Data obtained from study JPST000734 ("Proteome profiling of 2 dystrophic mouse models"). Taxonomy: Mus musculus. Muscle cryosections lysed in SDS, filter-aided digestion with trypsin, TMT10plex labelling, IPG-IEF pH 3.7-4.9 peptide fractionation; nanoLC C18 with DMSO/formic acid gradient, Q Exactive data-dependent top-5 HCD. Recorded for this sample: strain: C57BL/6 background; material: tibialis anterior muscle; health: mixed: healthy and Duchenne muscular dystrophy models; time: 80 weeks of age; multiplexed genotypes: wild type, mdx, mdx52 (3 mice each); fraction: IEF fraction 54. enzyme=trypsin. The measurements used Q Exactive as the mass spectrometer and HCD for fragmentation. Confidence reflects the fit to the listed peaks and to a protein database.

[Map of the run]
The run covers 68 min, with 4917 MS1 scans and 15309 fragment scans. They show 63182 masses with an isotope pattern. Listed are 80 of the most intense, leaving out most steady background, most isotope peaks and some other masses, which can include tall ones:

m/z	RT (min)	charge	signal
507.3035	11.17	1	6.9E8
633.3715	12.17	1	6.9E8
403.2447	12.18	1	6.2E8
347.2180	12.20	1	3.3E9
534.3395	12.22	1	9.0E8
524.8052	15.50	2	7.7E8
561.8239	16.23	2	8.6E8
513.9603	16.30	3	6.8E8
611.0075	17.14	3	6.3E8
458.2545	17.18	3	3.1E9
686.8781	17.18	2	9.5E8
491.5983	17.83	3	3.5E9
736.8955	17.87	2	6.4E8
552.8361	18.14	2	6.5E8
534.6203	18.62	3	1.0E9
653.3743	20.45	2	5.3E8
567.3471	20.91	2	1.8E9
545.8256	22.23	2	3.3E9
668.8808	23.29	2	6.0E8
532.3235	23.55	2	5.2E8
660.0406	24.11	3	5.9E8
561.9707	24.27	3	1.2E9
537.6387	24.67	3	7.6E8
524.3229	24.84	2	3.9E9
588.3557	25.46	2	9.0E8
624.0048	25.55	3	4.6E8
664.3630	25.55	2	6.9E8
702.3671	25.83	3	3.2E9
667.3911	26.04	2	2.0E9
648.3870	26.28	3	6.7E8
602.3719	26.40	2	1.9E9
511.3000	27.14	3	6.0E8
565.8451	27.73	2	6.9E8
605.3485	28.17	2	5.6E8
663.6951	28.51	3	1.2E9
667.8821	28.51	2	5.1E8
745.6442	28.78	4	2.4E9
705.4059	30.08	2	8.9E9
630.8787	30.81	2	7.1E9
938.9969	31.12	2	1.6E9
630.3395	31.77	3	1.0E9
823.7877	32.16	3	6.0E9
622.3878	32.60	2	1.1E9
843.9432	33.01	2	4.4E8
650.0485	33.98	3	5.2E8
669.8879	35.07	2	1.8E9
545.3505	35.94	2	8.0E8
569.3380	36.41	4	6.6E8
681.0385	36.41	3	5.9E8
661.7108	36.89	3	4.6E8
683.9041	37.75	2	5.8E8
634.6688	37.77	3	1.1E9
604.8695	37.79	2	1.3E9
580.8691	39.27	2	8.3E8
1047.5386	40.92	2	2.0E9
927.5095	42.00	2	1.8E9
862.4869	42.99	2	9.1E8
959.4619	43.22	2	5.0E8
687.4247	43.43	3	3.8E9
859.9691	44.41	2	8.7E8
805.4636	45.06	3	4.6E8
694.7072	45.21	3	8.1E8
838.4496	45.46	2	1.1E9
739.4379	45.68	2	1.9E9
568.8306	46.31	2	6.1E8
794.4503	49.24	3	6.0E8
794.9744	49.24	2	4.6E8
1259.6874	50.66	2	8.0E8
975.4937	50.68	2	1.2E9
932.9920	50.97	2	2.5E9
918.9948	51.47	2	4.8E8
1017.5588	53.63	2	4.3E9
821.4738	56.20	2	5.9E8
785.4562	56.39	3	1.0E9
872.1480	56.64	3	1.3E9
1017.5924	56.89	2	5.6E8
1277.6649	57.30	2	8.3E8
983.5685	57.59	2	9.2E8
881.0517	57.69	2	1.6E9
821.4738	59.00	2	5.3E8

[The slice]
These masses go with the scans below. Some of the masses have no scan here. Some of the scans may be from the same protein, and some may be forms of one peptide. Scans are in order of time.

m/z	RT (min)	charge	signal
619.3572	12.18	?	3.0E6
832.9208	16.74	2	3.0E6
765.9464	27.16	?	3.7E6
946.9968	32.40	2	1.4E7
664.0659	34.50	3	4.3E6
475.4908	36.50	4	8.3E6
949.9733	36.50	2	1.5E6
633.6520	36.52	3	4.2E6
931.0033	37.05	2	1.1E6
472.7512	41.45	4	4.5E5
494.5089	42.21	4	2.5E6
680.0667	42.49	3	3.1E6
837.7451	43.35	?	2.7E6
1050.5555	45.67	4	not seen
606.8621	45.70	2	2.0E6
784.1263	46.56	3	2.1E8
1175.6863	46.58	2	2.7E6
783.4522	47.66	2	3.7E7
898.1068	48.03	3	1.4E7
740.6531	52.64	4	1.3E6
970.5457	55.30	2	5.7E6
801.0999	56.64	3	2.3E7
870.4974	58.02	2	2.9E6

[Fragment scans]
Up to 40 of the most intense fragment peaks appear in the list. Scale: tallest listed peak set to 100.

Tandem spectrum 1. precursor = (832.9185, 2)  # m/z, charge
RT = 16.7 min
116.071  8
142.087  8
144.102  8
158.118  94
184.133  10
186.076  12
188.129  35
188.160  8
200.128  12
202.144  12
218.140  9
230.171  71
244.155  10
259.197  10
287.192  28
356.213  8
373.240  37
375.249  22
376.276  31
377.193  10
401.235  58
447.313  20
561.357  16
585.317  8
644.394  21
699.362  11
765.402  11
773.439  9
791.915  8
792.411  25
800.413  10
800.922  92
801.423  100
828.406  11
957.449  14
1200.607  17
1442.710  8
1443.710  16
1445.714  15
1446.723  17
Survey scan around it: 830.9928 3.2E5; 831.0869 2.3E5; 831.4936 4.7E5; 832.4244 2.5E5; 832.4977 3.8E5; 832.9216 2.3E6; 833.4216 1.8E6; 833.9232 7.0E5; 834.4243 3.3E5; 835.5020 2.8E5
Interpretation: [TMT6plex]-GNPSNEEM[Oxidation]NAK[TMT6plex]
Reliability: very high, 99%
Annotation:
cleaved tag: 230.17
a1: 259.20
b1: 287.19
a2: 373.24
y1: 376.28
b2: 401.24
y2: 447.31
y3: 561.36
b4: 585.32
y4-CH4SO: 644.39
b5: 699.36
y5-CH4SO: 773.44
a6: 800.41
prec-CH4SO^2: 800.92
prec-CH4SO^2 M+1: 801.42
b6: 828.41
b7: 957.45
y9-CH4SO: 1200.61

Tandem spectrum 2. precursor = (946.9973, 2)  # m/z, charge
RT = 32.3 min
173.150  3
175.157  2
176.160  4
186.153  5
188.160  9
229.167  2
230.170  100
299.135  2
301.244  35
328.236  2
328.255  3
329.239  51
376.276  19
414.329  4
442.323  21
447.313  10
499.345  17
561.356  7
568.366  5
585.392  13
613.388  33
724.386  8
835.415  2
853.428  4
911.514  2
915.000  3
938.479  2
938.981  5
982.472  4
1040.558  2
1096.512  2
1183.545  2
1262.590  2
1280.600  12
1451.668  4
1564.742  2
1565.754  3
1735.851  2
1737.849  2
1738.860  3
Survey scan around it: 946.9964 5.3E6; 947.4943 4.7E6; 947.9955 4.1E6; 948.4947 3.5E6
Compared with scan 1, this peptide measures about 228.16 Da heavier. The peaks in common include scan 1's y1, y2 and y3.
Interpretation: [TMT6plex]-VLGNPSNEEM[Dioxidation]NAK[TMT6plex]
Reliability: high, 90%
Annotation:
cleaved tag: 230.17
int NPS: 299.14
a1: 301.24
b1: 329.24
y1: 376.28
a2: 414.33
b2: 442.32
y2: 447.31
b3: 499.35
y3: 561.36
a4: 585.39
b4: 613.39
y4: 724.39
y5-H2O: 835.42
y5: 853.43
b7: 911.51
prec-NH3^2: 938.48
y6: 982.47
b8: 1040.56
y7: 1096.51
y8: 1183.55
y9-H2O: 1262.59
y9: 1280.60
y11: 1451.67
y12: 1564.74
y12 M+1: 1565.75

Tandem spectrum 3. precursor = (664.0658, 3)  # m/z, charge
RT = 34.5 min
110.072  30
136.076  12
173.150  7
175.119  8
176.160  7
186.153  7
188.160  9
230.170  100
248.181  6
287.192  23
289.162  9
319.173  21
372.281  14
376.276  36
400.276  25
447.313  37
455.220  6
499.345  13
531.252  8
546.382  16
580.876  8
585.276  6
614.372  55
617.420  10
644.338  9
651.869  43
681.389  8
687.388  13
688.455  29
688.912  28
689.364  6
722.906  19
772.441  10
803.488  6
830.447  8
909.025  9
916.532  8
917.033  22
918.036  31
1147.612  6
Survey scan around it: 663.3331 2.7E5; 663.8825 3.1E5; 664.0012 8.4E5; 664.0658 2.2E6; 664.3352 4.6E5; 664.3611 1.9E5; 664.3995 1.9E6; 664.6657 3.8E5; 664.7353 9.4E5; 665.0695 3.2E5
Interpretation: [TMT6plex]-GLVDSEK[TMT6plex]DAAVAK[TMT6plex]
Reliability: very high, 99%
Annotation:
cleaved tag: 230.17
b1: 287.19
a2: 372.28
y1: 376.28
b2: 400.28
y2: 447.31
b3: 499.35
y3: 546.38
y7^2: 580.88
b4: 614.37
y4: 617.42
b8^2: 651.87
b9^2: 687.39
y5: 688.46
y9^2: 688.91
int DSEK[TMT6plex]: 689.36
b10^2: 722.91
b11^2: 772.44
y6: 803.49
b6: 830.45

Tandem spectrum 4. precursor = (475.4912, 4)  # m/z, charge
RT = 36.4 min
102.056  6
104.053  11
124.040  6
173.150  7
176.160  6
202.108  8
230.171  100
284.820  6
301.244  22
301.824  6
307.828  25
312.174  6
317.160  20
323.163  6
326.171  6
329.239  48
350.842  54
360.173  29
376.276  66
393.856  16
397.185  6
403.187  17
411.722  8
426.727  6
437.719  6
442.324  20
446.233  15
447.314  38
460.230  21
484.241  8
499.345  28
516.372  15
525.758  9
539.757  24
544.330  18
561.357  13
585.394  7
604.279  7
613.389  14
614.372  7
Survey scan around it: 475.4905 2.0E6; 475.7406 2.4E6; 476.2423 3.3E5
Relative to scan 2, this peptide measures about 5.96 Da heavier. Recurring here: that scan's b1, b2, b3, b4, y1, y2 and y3.
Interpretation: [TMT6plex]-VLGNPSNEEMNAK[TMT6plex] with a potassium ion in place of a proton (+37.956 Da); the site is not settled
Reliability: high, 90%
Annotation:
Imm-E: 102.06
Imm-M: 104.05
cleaved tag: 230.17
a1: 301.24
b1: 329.24
y1: 376.28
b2: 442.32
y2: 447.31
b3: 499.35
y3-NH3: 544.33
y3: 561.36
a4: 585.39
b4: 613.39

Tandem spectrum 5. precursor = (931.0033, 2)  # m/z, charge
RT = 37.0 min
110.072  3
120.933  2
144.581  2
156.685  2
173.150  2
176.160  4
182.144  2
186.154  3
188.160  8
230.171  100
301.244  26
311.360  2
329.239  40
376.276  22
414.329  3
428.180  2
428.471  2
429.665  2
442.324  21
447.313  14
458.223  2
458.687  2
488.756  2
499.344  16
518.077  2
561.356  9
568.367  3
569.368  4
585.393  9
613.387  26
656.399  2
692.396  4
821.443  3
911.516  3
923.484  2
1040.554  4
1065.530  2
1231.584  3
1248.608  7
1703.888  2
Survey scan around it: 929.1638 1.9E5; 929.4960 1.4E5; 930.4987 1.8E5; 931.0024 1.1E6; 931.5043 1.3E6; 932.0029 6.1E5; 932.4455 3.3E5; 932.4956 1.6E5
Relative to scan 2, this peptide measures about 31.99 Da lighter. Recurring here: scan 2's b2, b3, b4, b7, b8, y1, y2 and y3. Moved by the same mass: scan 2's y4 to 692.40, y5 to 821.44, y9 to 1248.61.
Interpretation: [TMT6plex]-VLGNPSNEEMNAK[TMT6plex]
Reliability: very high, 99%
Annotation:
cleaved tag: 230.17
a1: 301.24
b1: 329.24
y1: 376.28
a2: 414.33
int PSNE: 428.18
b2: 442.32
y2: 447.31
b3: 499.34
y3: 561.36
a4: 585.39
b4: 613.39
y4: 692.40
y5: 821.44
b7: 911.52
b8: 1040.55
y9-NH3: 1231.58
y9: 1248.61

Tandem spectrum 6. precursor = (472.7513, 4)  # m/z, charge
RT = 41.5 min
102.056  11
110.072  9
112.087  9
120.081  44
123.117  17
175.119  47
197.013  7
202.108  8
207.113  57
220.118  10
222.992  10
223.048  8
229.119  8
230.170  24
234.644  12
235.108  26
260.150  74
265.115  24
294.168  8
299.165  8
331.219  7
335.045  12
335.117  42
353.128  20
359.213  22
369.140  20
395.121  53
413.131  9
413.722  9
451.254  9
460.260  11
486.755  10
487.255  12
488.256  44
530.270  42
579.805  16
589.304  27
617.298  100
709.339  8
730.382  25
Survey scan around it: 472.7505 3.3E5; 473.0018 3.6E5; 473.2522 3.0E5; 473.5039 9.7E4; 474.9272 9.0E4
Interpretation: [TMT6plex]-EEEIVSFVEEHRR
Reliability: very high, 99%
Annotation:
Imm-E: 102.06
Imm-H: 110.07
Imm-R-NH3: 112.09
Imm-F: 120.08
y1: 175.12
int SF-CO: 207.11
int VE: 229.12
cleaved tag: 230.17
y3^2: 234.64
int SF: 235.11
int HR: 294.17
y4^2: 299.17
y2: 331.22
b1: 359.21
y3-NH3: 451.25
a2: 460.26
y7^2: 486.76
y7^2 M+1: 487.26
b2: 488.26
y8^2: 530.27
y9^2: 579.81
a3: 589.30
b3: 617.30
y5-NH3: 709.34
b4: 730.38

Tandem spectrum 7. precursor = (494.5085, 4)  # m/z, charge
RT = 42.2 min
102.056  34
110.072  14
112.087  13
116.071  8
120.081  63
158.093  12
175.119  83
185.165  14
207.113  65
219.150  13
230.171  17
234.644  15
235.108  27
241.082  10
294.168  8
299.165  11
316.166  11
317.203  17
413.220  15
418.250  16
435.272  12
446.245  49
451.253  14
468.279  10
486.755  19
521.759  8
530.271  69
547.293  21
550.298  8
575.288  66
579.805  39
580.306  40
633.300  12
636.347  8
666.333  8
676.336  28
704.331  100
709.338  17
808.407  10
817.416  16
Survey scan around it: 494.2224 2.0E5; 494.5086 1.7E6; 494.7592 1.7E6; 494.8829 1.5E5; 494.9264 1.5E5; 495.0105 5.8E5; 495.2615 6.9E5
Relative to scan 6, the neutral mass is about 87.03 Da heavier. Shared peaks include scan 6's y1, y3^2, y4^2, y7^2, y8^2 and y9^2. Shifted by that mass: that scan's b1 to 446.25 (b2 here), b2 to 575.29 (b3 here), b3 to 704.33 (b4 here), b4 to 817.42 (b5 here).
Interpretation: [TMT6plex]-SEEEIVSFVEEHRR
Reliability: very high, 99%
Annotation:
Imm-E: 102.06
Imm-H: 110.07
Imm-R-NH3: 112.09
Imm-F: 120.08
y1-NH3: 158.09
y1: 175.12
int SF-CO: 207.11
cleaved tag: 230.17
y3^2: 234.64
int SF: 235.11
int HR: 294.17
y4^2: 299.17
b1: 317.20
y6^2: 413.22
a2: 418.25
b2: 446.25
y3-NH3: 451.25
y3: 468.28
y7^2: 486.76
y8-NH3^2: 521.76
y8^2: 530.27
a3: 547.29
b3: 575.29
y9^2: 579.81
y9^2 M+1: 580.31
y10^2: 636.35
a4: 676.34
b4: 704.33
y5-NH3: 709.34
y6-NH3: 808.41
b5: 817.42

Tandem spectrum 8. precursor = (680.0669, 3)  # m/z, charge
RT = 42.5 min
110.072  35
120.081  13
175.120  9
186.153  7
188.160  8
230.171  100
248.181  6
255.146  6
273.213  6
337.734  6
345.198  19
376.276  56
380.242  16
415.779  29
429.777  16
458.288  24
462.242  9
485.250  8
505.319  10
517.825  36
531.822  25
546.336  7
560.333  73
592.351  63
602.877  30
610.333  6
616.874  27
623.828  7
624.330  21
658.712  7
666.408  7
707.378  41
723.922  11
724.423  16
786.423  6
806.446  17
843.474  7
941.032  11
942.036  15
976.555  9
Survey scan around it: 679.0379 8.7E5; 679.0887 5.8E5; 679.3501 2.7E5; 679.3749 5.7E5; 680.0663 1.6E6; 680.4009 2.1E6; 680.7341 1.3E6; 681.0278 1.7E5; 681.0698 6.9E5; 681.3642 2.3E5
Interpretation: [TMT6plex]-DK[TMT6plex]GVGFGLVDSEK[TMT6plex]
Reliability: very high, 99%
Annotation:
Imm-F: 120.08
cleaved tag: 230.17
b1: 345.20
y1: 376.28
b3^2: 380.24
b4^2: 429.78
b5^2: 458.29
y2: 505.32
b6^2: 531.82
b7^2: 560.33
y3: 592.35
b8^2: 616.87
b9^2: 666.41
y4: 707.38
b10^2: 723.92
b10^2 M+1: 724.42
y5: 806.45
y7: 976.56

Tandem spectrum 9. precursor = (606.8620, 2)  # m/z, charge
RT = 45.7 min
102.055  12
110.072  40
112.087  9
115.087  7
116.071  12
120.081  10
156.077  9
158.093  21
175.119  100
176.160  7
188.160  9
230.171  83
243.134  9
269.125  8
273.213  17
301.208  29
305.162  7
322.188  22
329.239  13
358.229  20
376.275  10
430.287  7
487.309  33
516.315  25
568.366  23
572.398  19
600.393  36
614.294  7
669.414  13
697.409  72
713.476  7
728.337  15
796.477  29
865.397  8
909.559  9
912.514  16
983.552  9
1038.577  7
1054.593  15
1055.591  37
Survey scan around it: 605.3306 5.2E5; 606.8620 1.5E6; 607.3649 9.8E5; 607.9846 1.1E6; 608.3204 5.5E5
Interpretation: [TMT6plex]-AGPLEVLER
Reliability: very high, 99%
Annotation:
Imm-E: 102.06
Imm-R-NH3: 112.09
y1-NH3: 158.09
y1: 175.12
cleaved tag: 230.17
int LE: 243.13
a1: 273.21
b1: 301.21
b2: 358.23
y4: 516.32
b4: 568.37
a5: 669.41
b5: 697.41
b6: 796.48
b7: 909.56
y8: 912.51

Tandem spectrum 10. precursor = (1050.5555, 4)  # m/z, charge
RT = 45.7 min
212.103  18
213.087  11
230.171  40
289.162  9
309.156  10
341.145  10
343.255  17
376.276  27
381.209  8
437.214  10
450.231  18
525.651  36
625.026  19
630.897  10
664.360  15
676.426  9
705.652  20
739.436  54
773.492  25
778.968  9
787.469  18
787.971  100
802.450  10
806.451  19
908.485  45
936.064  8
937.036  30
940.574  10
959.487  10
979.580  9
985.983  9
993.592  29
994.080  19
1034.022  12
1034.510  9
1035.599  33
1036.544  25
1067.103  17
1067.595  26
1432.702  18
Interpretation: [TMT6plex]-AK[TMT6plex]DK[TMT6plex]ESLDPSNLM[Oxidation]PPPNQTPSPDQPFTLSTSR
Reliability: high, 90%
Annotation:
int PN: 212.10
int DP: 213.09
cleaved tag: 230.17
int PPN: 309.16
int PDQ: 341.15
int PPNQ: 437.21
y4: 450.23
b8^3: 525.65
b11^3: 625.03
y6: 664.36
b3: 773.49
b8-H2O^2: 778.97
b8^2: 787.97
y8: 908.49
b11^2: 937.04
y19^2: 1034.02
y9: 1036.54
b13^2: 1067.10
b13^2 M+1: 1067.60
y13: 1432.70

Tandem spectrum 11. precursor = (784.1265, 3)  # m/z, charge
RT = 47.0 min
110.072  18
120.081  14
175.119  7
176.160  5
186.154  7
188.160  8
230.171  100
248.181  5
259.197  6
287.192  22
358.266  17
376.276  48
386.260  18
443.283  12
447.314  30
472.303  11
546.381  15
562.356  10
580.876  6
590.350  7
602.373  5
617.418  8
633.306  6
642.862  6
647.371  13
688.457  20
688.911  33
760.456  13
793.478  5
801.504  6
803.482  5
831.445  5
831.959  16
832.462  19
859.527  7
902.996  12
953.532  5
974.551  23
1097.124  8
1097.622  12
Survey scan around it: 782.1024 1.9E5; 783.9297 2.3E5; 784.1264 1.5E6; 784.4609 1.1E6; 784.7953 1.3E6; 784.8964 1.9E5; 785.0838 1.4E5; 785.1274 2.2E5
Relative to scan 3, this peptide measures about 360.18 Da heavier. Recurring here: scan 3's y1, y2, y3, y4, y5, y6, y7^2 and y9^2. Shifted by that mass, divided by the ion's charge: scan 3's b2 to 760.46 (b6 here), b3 to 859.53 (b7 here), b4 to 974.55 (b8 here), b8^2 to 831.96 (b12^2 here), b10^2 to 903.00 (b14^2 here).
Interpretation: [TMT6plex]-GVGFGLVDSEK[TMT6plex]DAAVAK[TMT6plex]
Reliability: very high, 99%
Annotation:
Imm-F: 120.08
cleaved tag: 230.17
a1: 259.20
b1: 287.19
a2: 358.27
y1: 376.28
b2: 386.26
b3: 443.28
y2: 447.31
y3: 546.38
a4: 562.36
y7^2: 580.88
b4: 590.35
y4: 617.42
b5: 647.37
y5: 688.46
y9^2: 688.91
b6: 760.46
y6: 803.48
b12^2: 831.96
b12^2 M+1: 832.46
b7: 859.53
b14^2: 903.00
b8: 974.55

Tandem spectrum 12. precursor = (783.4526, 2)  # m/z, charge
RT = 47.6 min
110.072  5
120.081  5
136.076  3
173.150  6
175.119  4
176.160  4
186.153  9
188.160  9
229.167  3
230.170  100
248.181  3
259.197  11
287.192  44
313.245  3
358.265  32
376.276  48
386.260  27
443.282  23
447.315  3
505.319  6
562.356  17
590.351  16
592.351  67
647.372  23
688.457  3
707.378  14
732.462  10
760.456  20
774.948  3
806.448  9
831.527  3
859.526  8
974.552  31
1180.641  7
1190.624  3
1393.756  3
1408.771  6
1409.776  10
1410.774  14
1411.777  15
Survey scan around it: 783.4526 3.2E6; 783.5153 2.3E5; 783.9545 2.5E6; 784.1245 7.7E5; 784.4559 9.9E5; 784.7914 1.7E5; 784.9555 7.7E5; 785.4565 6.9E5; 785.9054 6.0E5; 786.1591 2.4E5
Compared with scan 8, this peptide measures about 472.29 Da lighter. The peaks in common include scan 8's y1, y2, y3, y4 and y5.
Interpretation: [TMT6plex]-GVGFGLVDSEK[TMT6plex]
Reliability: very high, 99%
Annotation:
Imm-F: 120.08
cleaved tag: 230.17
a1: 259.20
b1: 287.19
a2: 358.27
y1: 376.28
b2: 386.26
b3: 443.28
y2: 505.32
a4: 562.36
b4: 590.35
y3: 592.35
b5: 647.37
y4: 707.38
a6: 732.46
b6: 760.46
y5: 806.45
a7: 831.53
b7: 859.53
b8: 974.55
y9: 1180.64
b10: 1190.62

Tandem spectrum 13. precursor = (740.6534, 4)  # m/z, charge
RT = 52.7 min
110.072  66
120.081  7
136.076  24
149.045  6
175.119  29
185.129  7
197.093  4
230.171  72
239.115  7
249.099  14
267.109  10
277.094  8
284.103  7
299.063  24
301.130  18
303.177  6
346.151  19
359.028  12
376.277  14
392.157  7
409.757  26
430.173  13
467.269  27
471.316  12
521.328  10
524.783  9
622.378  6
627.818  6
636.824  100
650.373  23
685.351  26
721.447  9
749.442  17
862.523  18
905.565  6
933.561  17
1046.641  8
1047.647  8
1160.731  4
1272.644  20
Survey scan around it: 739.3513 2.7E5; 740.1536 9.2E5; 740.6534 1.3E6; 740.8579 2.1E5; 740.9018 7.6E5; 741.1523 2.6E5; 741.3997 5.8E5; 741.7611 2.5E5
Interpretation: K[TMT6plex]YEVLALLYHEPPEDDK[TMT6plex]ASQR
Reliability: very high, 98%
Annotation:
Imm-H: 110.07
Imm-Y: 136.08
y1: 175.12
cleaved tag: 230.17
y2: 303.18
y5^2: 409.76
int YHE: 430.17
y6^2: 467.27
b2: 521.33
y7^2: 524.78
a3: 622.38
b3: 650.37
a4: 721.45
b4: 749.44
b5: 862.52
a6: 905.57
b6: 933.56
b7: 1046.64
b7 M+1: 1047.65

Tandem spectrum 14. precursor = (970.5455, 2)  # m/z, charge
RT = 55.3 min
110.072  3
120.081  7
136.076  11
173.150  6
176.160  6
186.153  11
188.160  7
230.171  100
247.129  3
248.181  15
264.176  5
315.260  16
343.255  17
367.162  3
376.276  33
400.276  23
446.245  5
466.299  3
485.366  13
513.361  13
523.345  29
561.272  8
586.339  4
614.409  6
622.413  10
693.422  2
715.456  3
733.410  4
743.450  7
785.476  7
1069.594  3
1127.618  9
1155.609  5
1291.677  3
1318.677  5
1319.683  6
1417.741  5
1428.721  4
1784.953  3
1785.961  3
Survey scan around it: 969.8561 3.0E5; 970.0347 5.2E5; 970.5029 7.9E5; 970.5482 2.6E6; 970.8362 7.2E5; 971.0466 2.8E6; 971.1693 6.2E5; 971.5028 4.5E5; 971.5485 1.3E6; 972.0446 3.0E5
Interpretation: [TMT6plex]-LGLTEED[Dehydrated]SVYVFK[TMT6plex]
Reliability: low, 60%
Also possible: [TMT6plex]-LGLTEEDS[Dehydrated]VYVFK[TMT6plex] - very low, 15%; [TMT6plex]-LGLTEE[Dehydrated]DSVYVFK[TMT6plex] - very low, 15%
Positional isomers that this scan does not fully resolve.
Annotation (top candidate):
Imm-F: 120.08
Imm-Y: 136.08
cleaved tag: 230.17
a1: 315.26
b1: 343.26
y1: 376.28
b2: 400.28
a3: 485.37
b3: 513.36
y2: 523.35
b4: 614.41
y3: 622.41
a5: 715.46
b5: 743.45
y4: 785.48
a9: 1127.62
b9: 1155.61
b10: 1318.68
b10 M+1: 1319.68
b11: 1417.74

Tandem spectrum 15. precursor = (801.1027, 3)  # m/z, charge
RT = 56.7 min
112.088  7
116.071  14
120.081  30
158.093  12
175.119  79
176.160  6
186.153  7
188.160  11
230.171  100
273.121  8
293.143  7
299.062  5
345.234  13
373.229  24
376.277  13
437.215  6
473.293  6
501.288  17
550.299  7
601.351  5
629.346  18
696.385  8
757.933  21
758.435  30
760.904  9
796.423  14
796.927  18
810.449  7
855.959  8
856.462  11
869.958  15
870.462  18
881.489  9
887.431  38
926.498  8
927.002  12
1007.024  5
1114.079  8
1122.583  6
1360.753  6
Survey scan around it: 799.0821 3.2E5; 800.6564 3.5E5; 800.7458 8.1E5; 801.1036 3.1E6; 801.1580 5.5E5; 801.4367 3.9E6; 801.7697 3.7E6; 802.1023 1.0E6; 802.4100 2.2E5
Interpretation: [TMT6plex]-E[Methyl]QQE[Methyl]DFK[TMT6plex]EAFLLFDR
Reliability: moderate, 70%
Also possible: [TMT6plex]-E[Methyl]QQED[Methyl]FK[TMT6plex]EAFLLFDR - very low, 20%
Positional isomers that this scan does not fully resolve.
Annotation (top candidate):
Imm-R-NH3: 112.09
Imm-F: 120.08
y1-NH3: 158.09
y1: 175.12
cleaved tag: 230.17
y2-NH3: 273.12
a1: 345.23
b1: 373.23
y3: 437.22
a2: 473.29
b2: 501.29
y4: 550.30
a3: 601.35
b3: 629.35
b7^2: 696.39
y10^2: 757.93
y10^2 M+1: 758.44
b8^2: 760.90
b9^2: 796.42
b9^2 M+1: 796.93
y6: 810.45
b10^2: 869.96
b10^2 M+1: 870.46
y7: 881.49
b5: 887.43
b11^2: 926.50
b11^2 M+1: 927.00
b14^2: 1114.08

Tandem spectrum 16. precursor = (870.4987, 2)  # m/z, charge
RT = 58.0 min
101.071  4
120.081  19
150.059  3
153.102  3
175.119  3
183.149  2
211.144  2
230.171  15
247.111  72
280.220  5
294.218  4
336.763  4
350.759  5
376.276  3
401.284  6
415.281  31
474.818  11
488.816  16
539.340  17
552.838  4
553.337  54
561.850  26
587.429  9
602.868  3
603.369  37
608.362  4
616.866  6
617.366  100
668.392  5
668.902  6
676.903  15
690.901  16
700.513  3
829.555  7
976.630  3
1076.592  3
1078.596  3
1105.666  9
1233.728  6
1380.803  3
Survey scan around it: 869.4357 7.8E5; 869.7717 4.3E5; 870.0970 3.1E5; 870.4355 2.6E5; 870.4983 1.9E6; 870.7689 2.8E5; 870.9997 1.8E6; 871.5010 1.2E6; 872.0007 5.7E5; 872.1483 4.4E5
Interpretation: [TMT6plex]-K[TMT6plex]IEFEQFLPM
Reliability: very high, 99%
Annotation:
Imm-Q: 101.07
Imm-F: 120.08
y1: 150.06
int LP-CO: 183.15
int LP: 211.14
cleaved tag: 230.17
y2: 247.11
b5^2: 553.34
b1: 587.43
b6-H2O^2: 608.36
b6^2: 617.37
b7^2: 690.90
b2: 700.51
b3: 829.56
b4: 976.63
b5: 1105.67
b6: 1233.73
b7: 1380.80

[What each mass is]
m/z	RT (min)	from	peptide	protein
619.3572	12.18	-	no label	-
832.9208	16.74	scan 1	[TMT6plex]-GNPSNEEM[Oxidation]NAK[TMT6plex]	Myl1
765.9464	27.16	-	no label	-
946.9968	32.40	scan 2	[TMT6plex]-VLGNPSNEEM[Dioxidation]NAK[TMT6plex]	Myl1
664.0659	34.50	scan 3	[TMT6plex]-GLVDSEK[TMT6plex]DAAVAK[TMT6plex]	Casq1
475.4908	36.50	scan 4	[TMT6plex]-VLGNPSNEEMNAK[TMT6plex] with a potassium ion in place of a proton (+37.956 Da) (unlocalised)	Myl1
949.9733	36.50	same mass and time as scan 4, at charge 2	[TMT6plex]-VLGNPSNEEMNAK[TMT6plex] with a potassium ion in place of a proton (+37.956 Da) (unlocalised)	Myl1
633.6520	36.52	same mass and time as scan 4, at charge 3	[TMT6plex]-VLGNPSNEEMNAK[TMT6plex] with a potassium ion in place of a proton (+37.956 Da); the site is not settled	Myl1
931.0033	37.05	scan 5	[TMT6plex]-VLGNPSNEEMNAK[TMT6plex]	Myl1
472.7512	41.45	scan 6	[TMT6plex]-EEEIVSFVEEHRR	Casq1
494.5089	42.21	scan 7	[TMT6plex]-SEEEIVSFVEEHRR	Casq1
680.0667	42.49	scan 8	[TMT6plex]-DK[TMT6plex]GVGFGLVDSEK[TMT6plex]	Casq1
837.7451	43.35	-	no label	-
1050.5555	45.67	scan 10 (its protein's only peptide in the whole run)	[TMT6plex]-AK[TMT6plex]DK[TMT6plex]ESLDPSNLM[Oxidation]PPPNQTPSPDQPFTLSTSR	Hccs (rests on one peptide)
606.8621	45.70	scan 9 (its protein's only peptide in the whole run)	[TMT6plex]-AGPLEVLER	Ppp1r18 (rests on one peptide)
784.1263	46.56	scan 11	[TMT6plex]-GVGFGLVDSEK[TMT6plex]DAAVAK[TMT6plex]	Casq1
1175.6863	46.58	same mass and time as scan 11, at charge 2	[TMT6plex]-GVGFGLVDSEK[TMT6plex]DAAVAK[TMT6plex]	Casq1
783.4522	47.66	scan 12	[TMT6plex]-GVGFGLVDSEK[TMT6plex]	Casq1
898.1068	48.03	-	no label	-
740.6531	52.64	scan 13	K[TMT6plex]YEVLALLYHEPPEDDK[TMT6plex]ASQR	Casq1
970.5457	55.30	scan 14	[TMT6plex]-LGLTEED[Dehydrated]SVYVFK[TMT6plex] (site uncertain)	Casq1
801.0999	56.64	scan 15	[TMT6plex]-E[Methyl]QQE[Methyl]DFK[TMT6plex]EAFLLFDR (site uncertain)	Myl1
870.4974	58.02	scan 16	[TMT6plex]-K[TMT6plex]IEFEQFLPM	Myl1

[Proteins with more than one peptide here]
- Scans 1, 2, 4, 5, 15 and 16: 4 peptides of Myosin light chain 1/3, skeletal muscle isoform (Myl1, P05977). These scans cover residues 44-58 and 88-110 of its 188 residues.
- Scans 3, 6, 7, 8, 11, 12, 13 and 14: 8 peptides of Calsequestrin-1 (Casq1, O09165). These scans cover residues 63-83, 101-119, 121-133 and 248-261 of its 405 residues.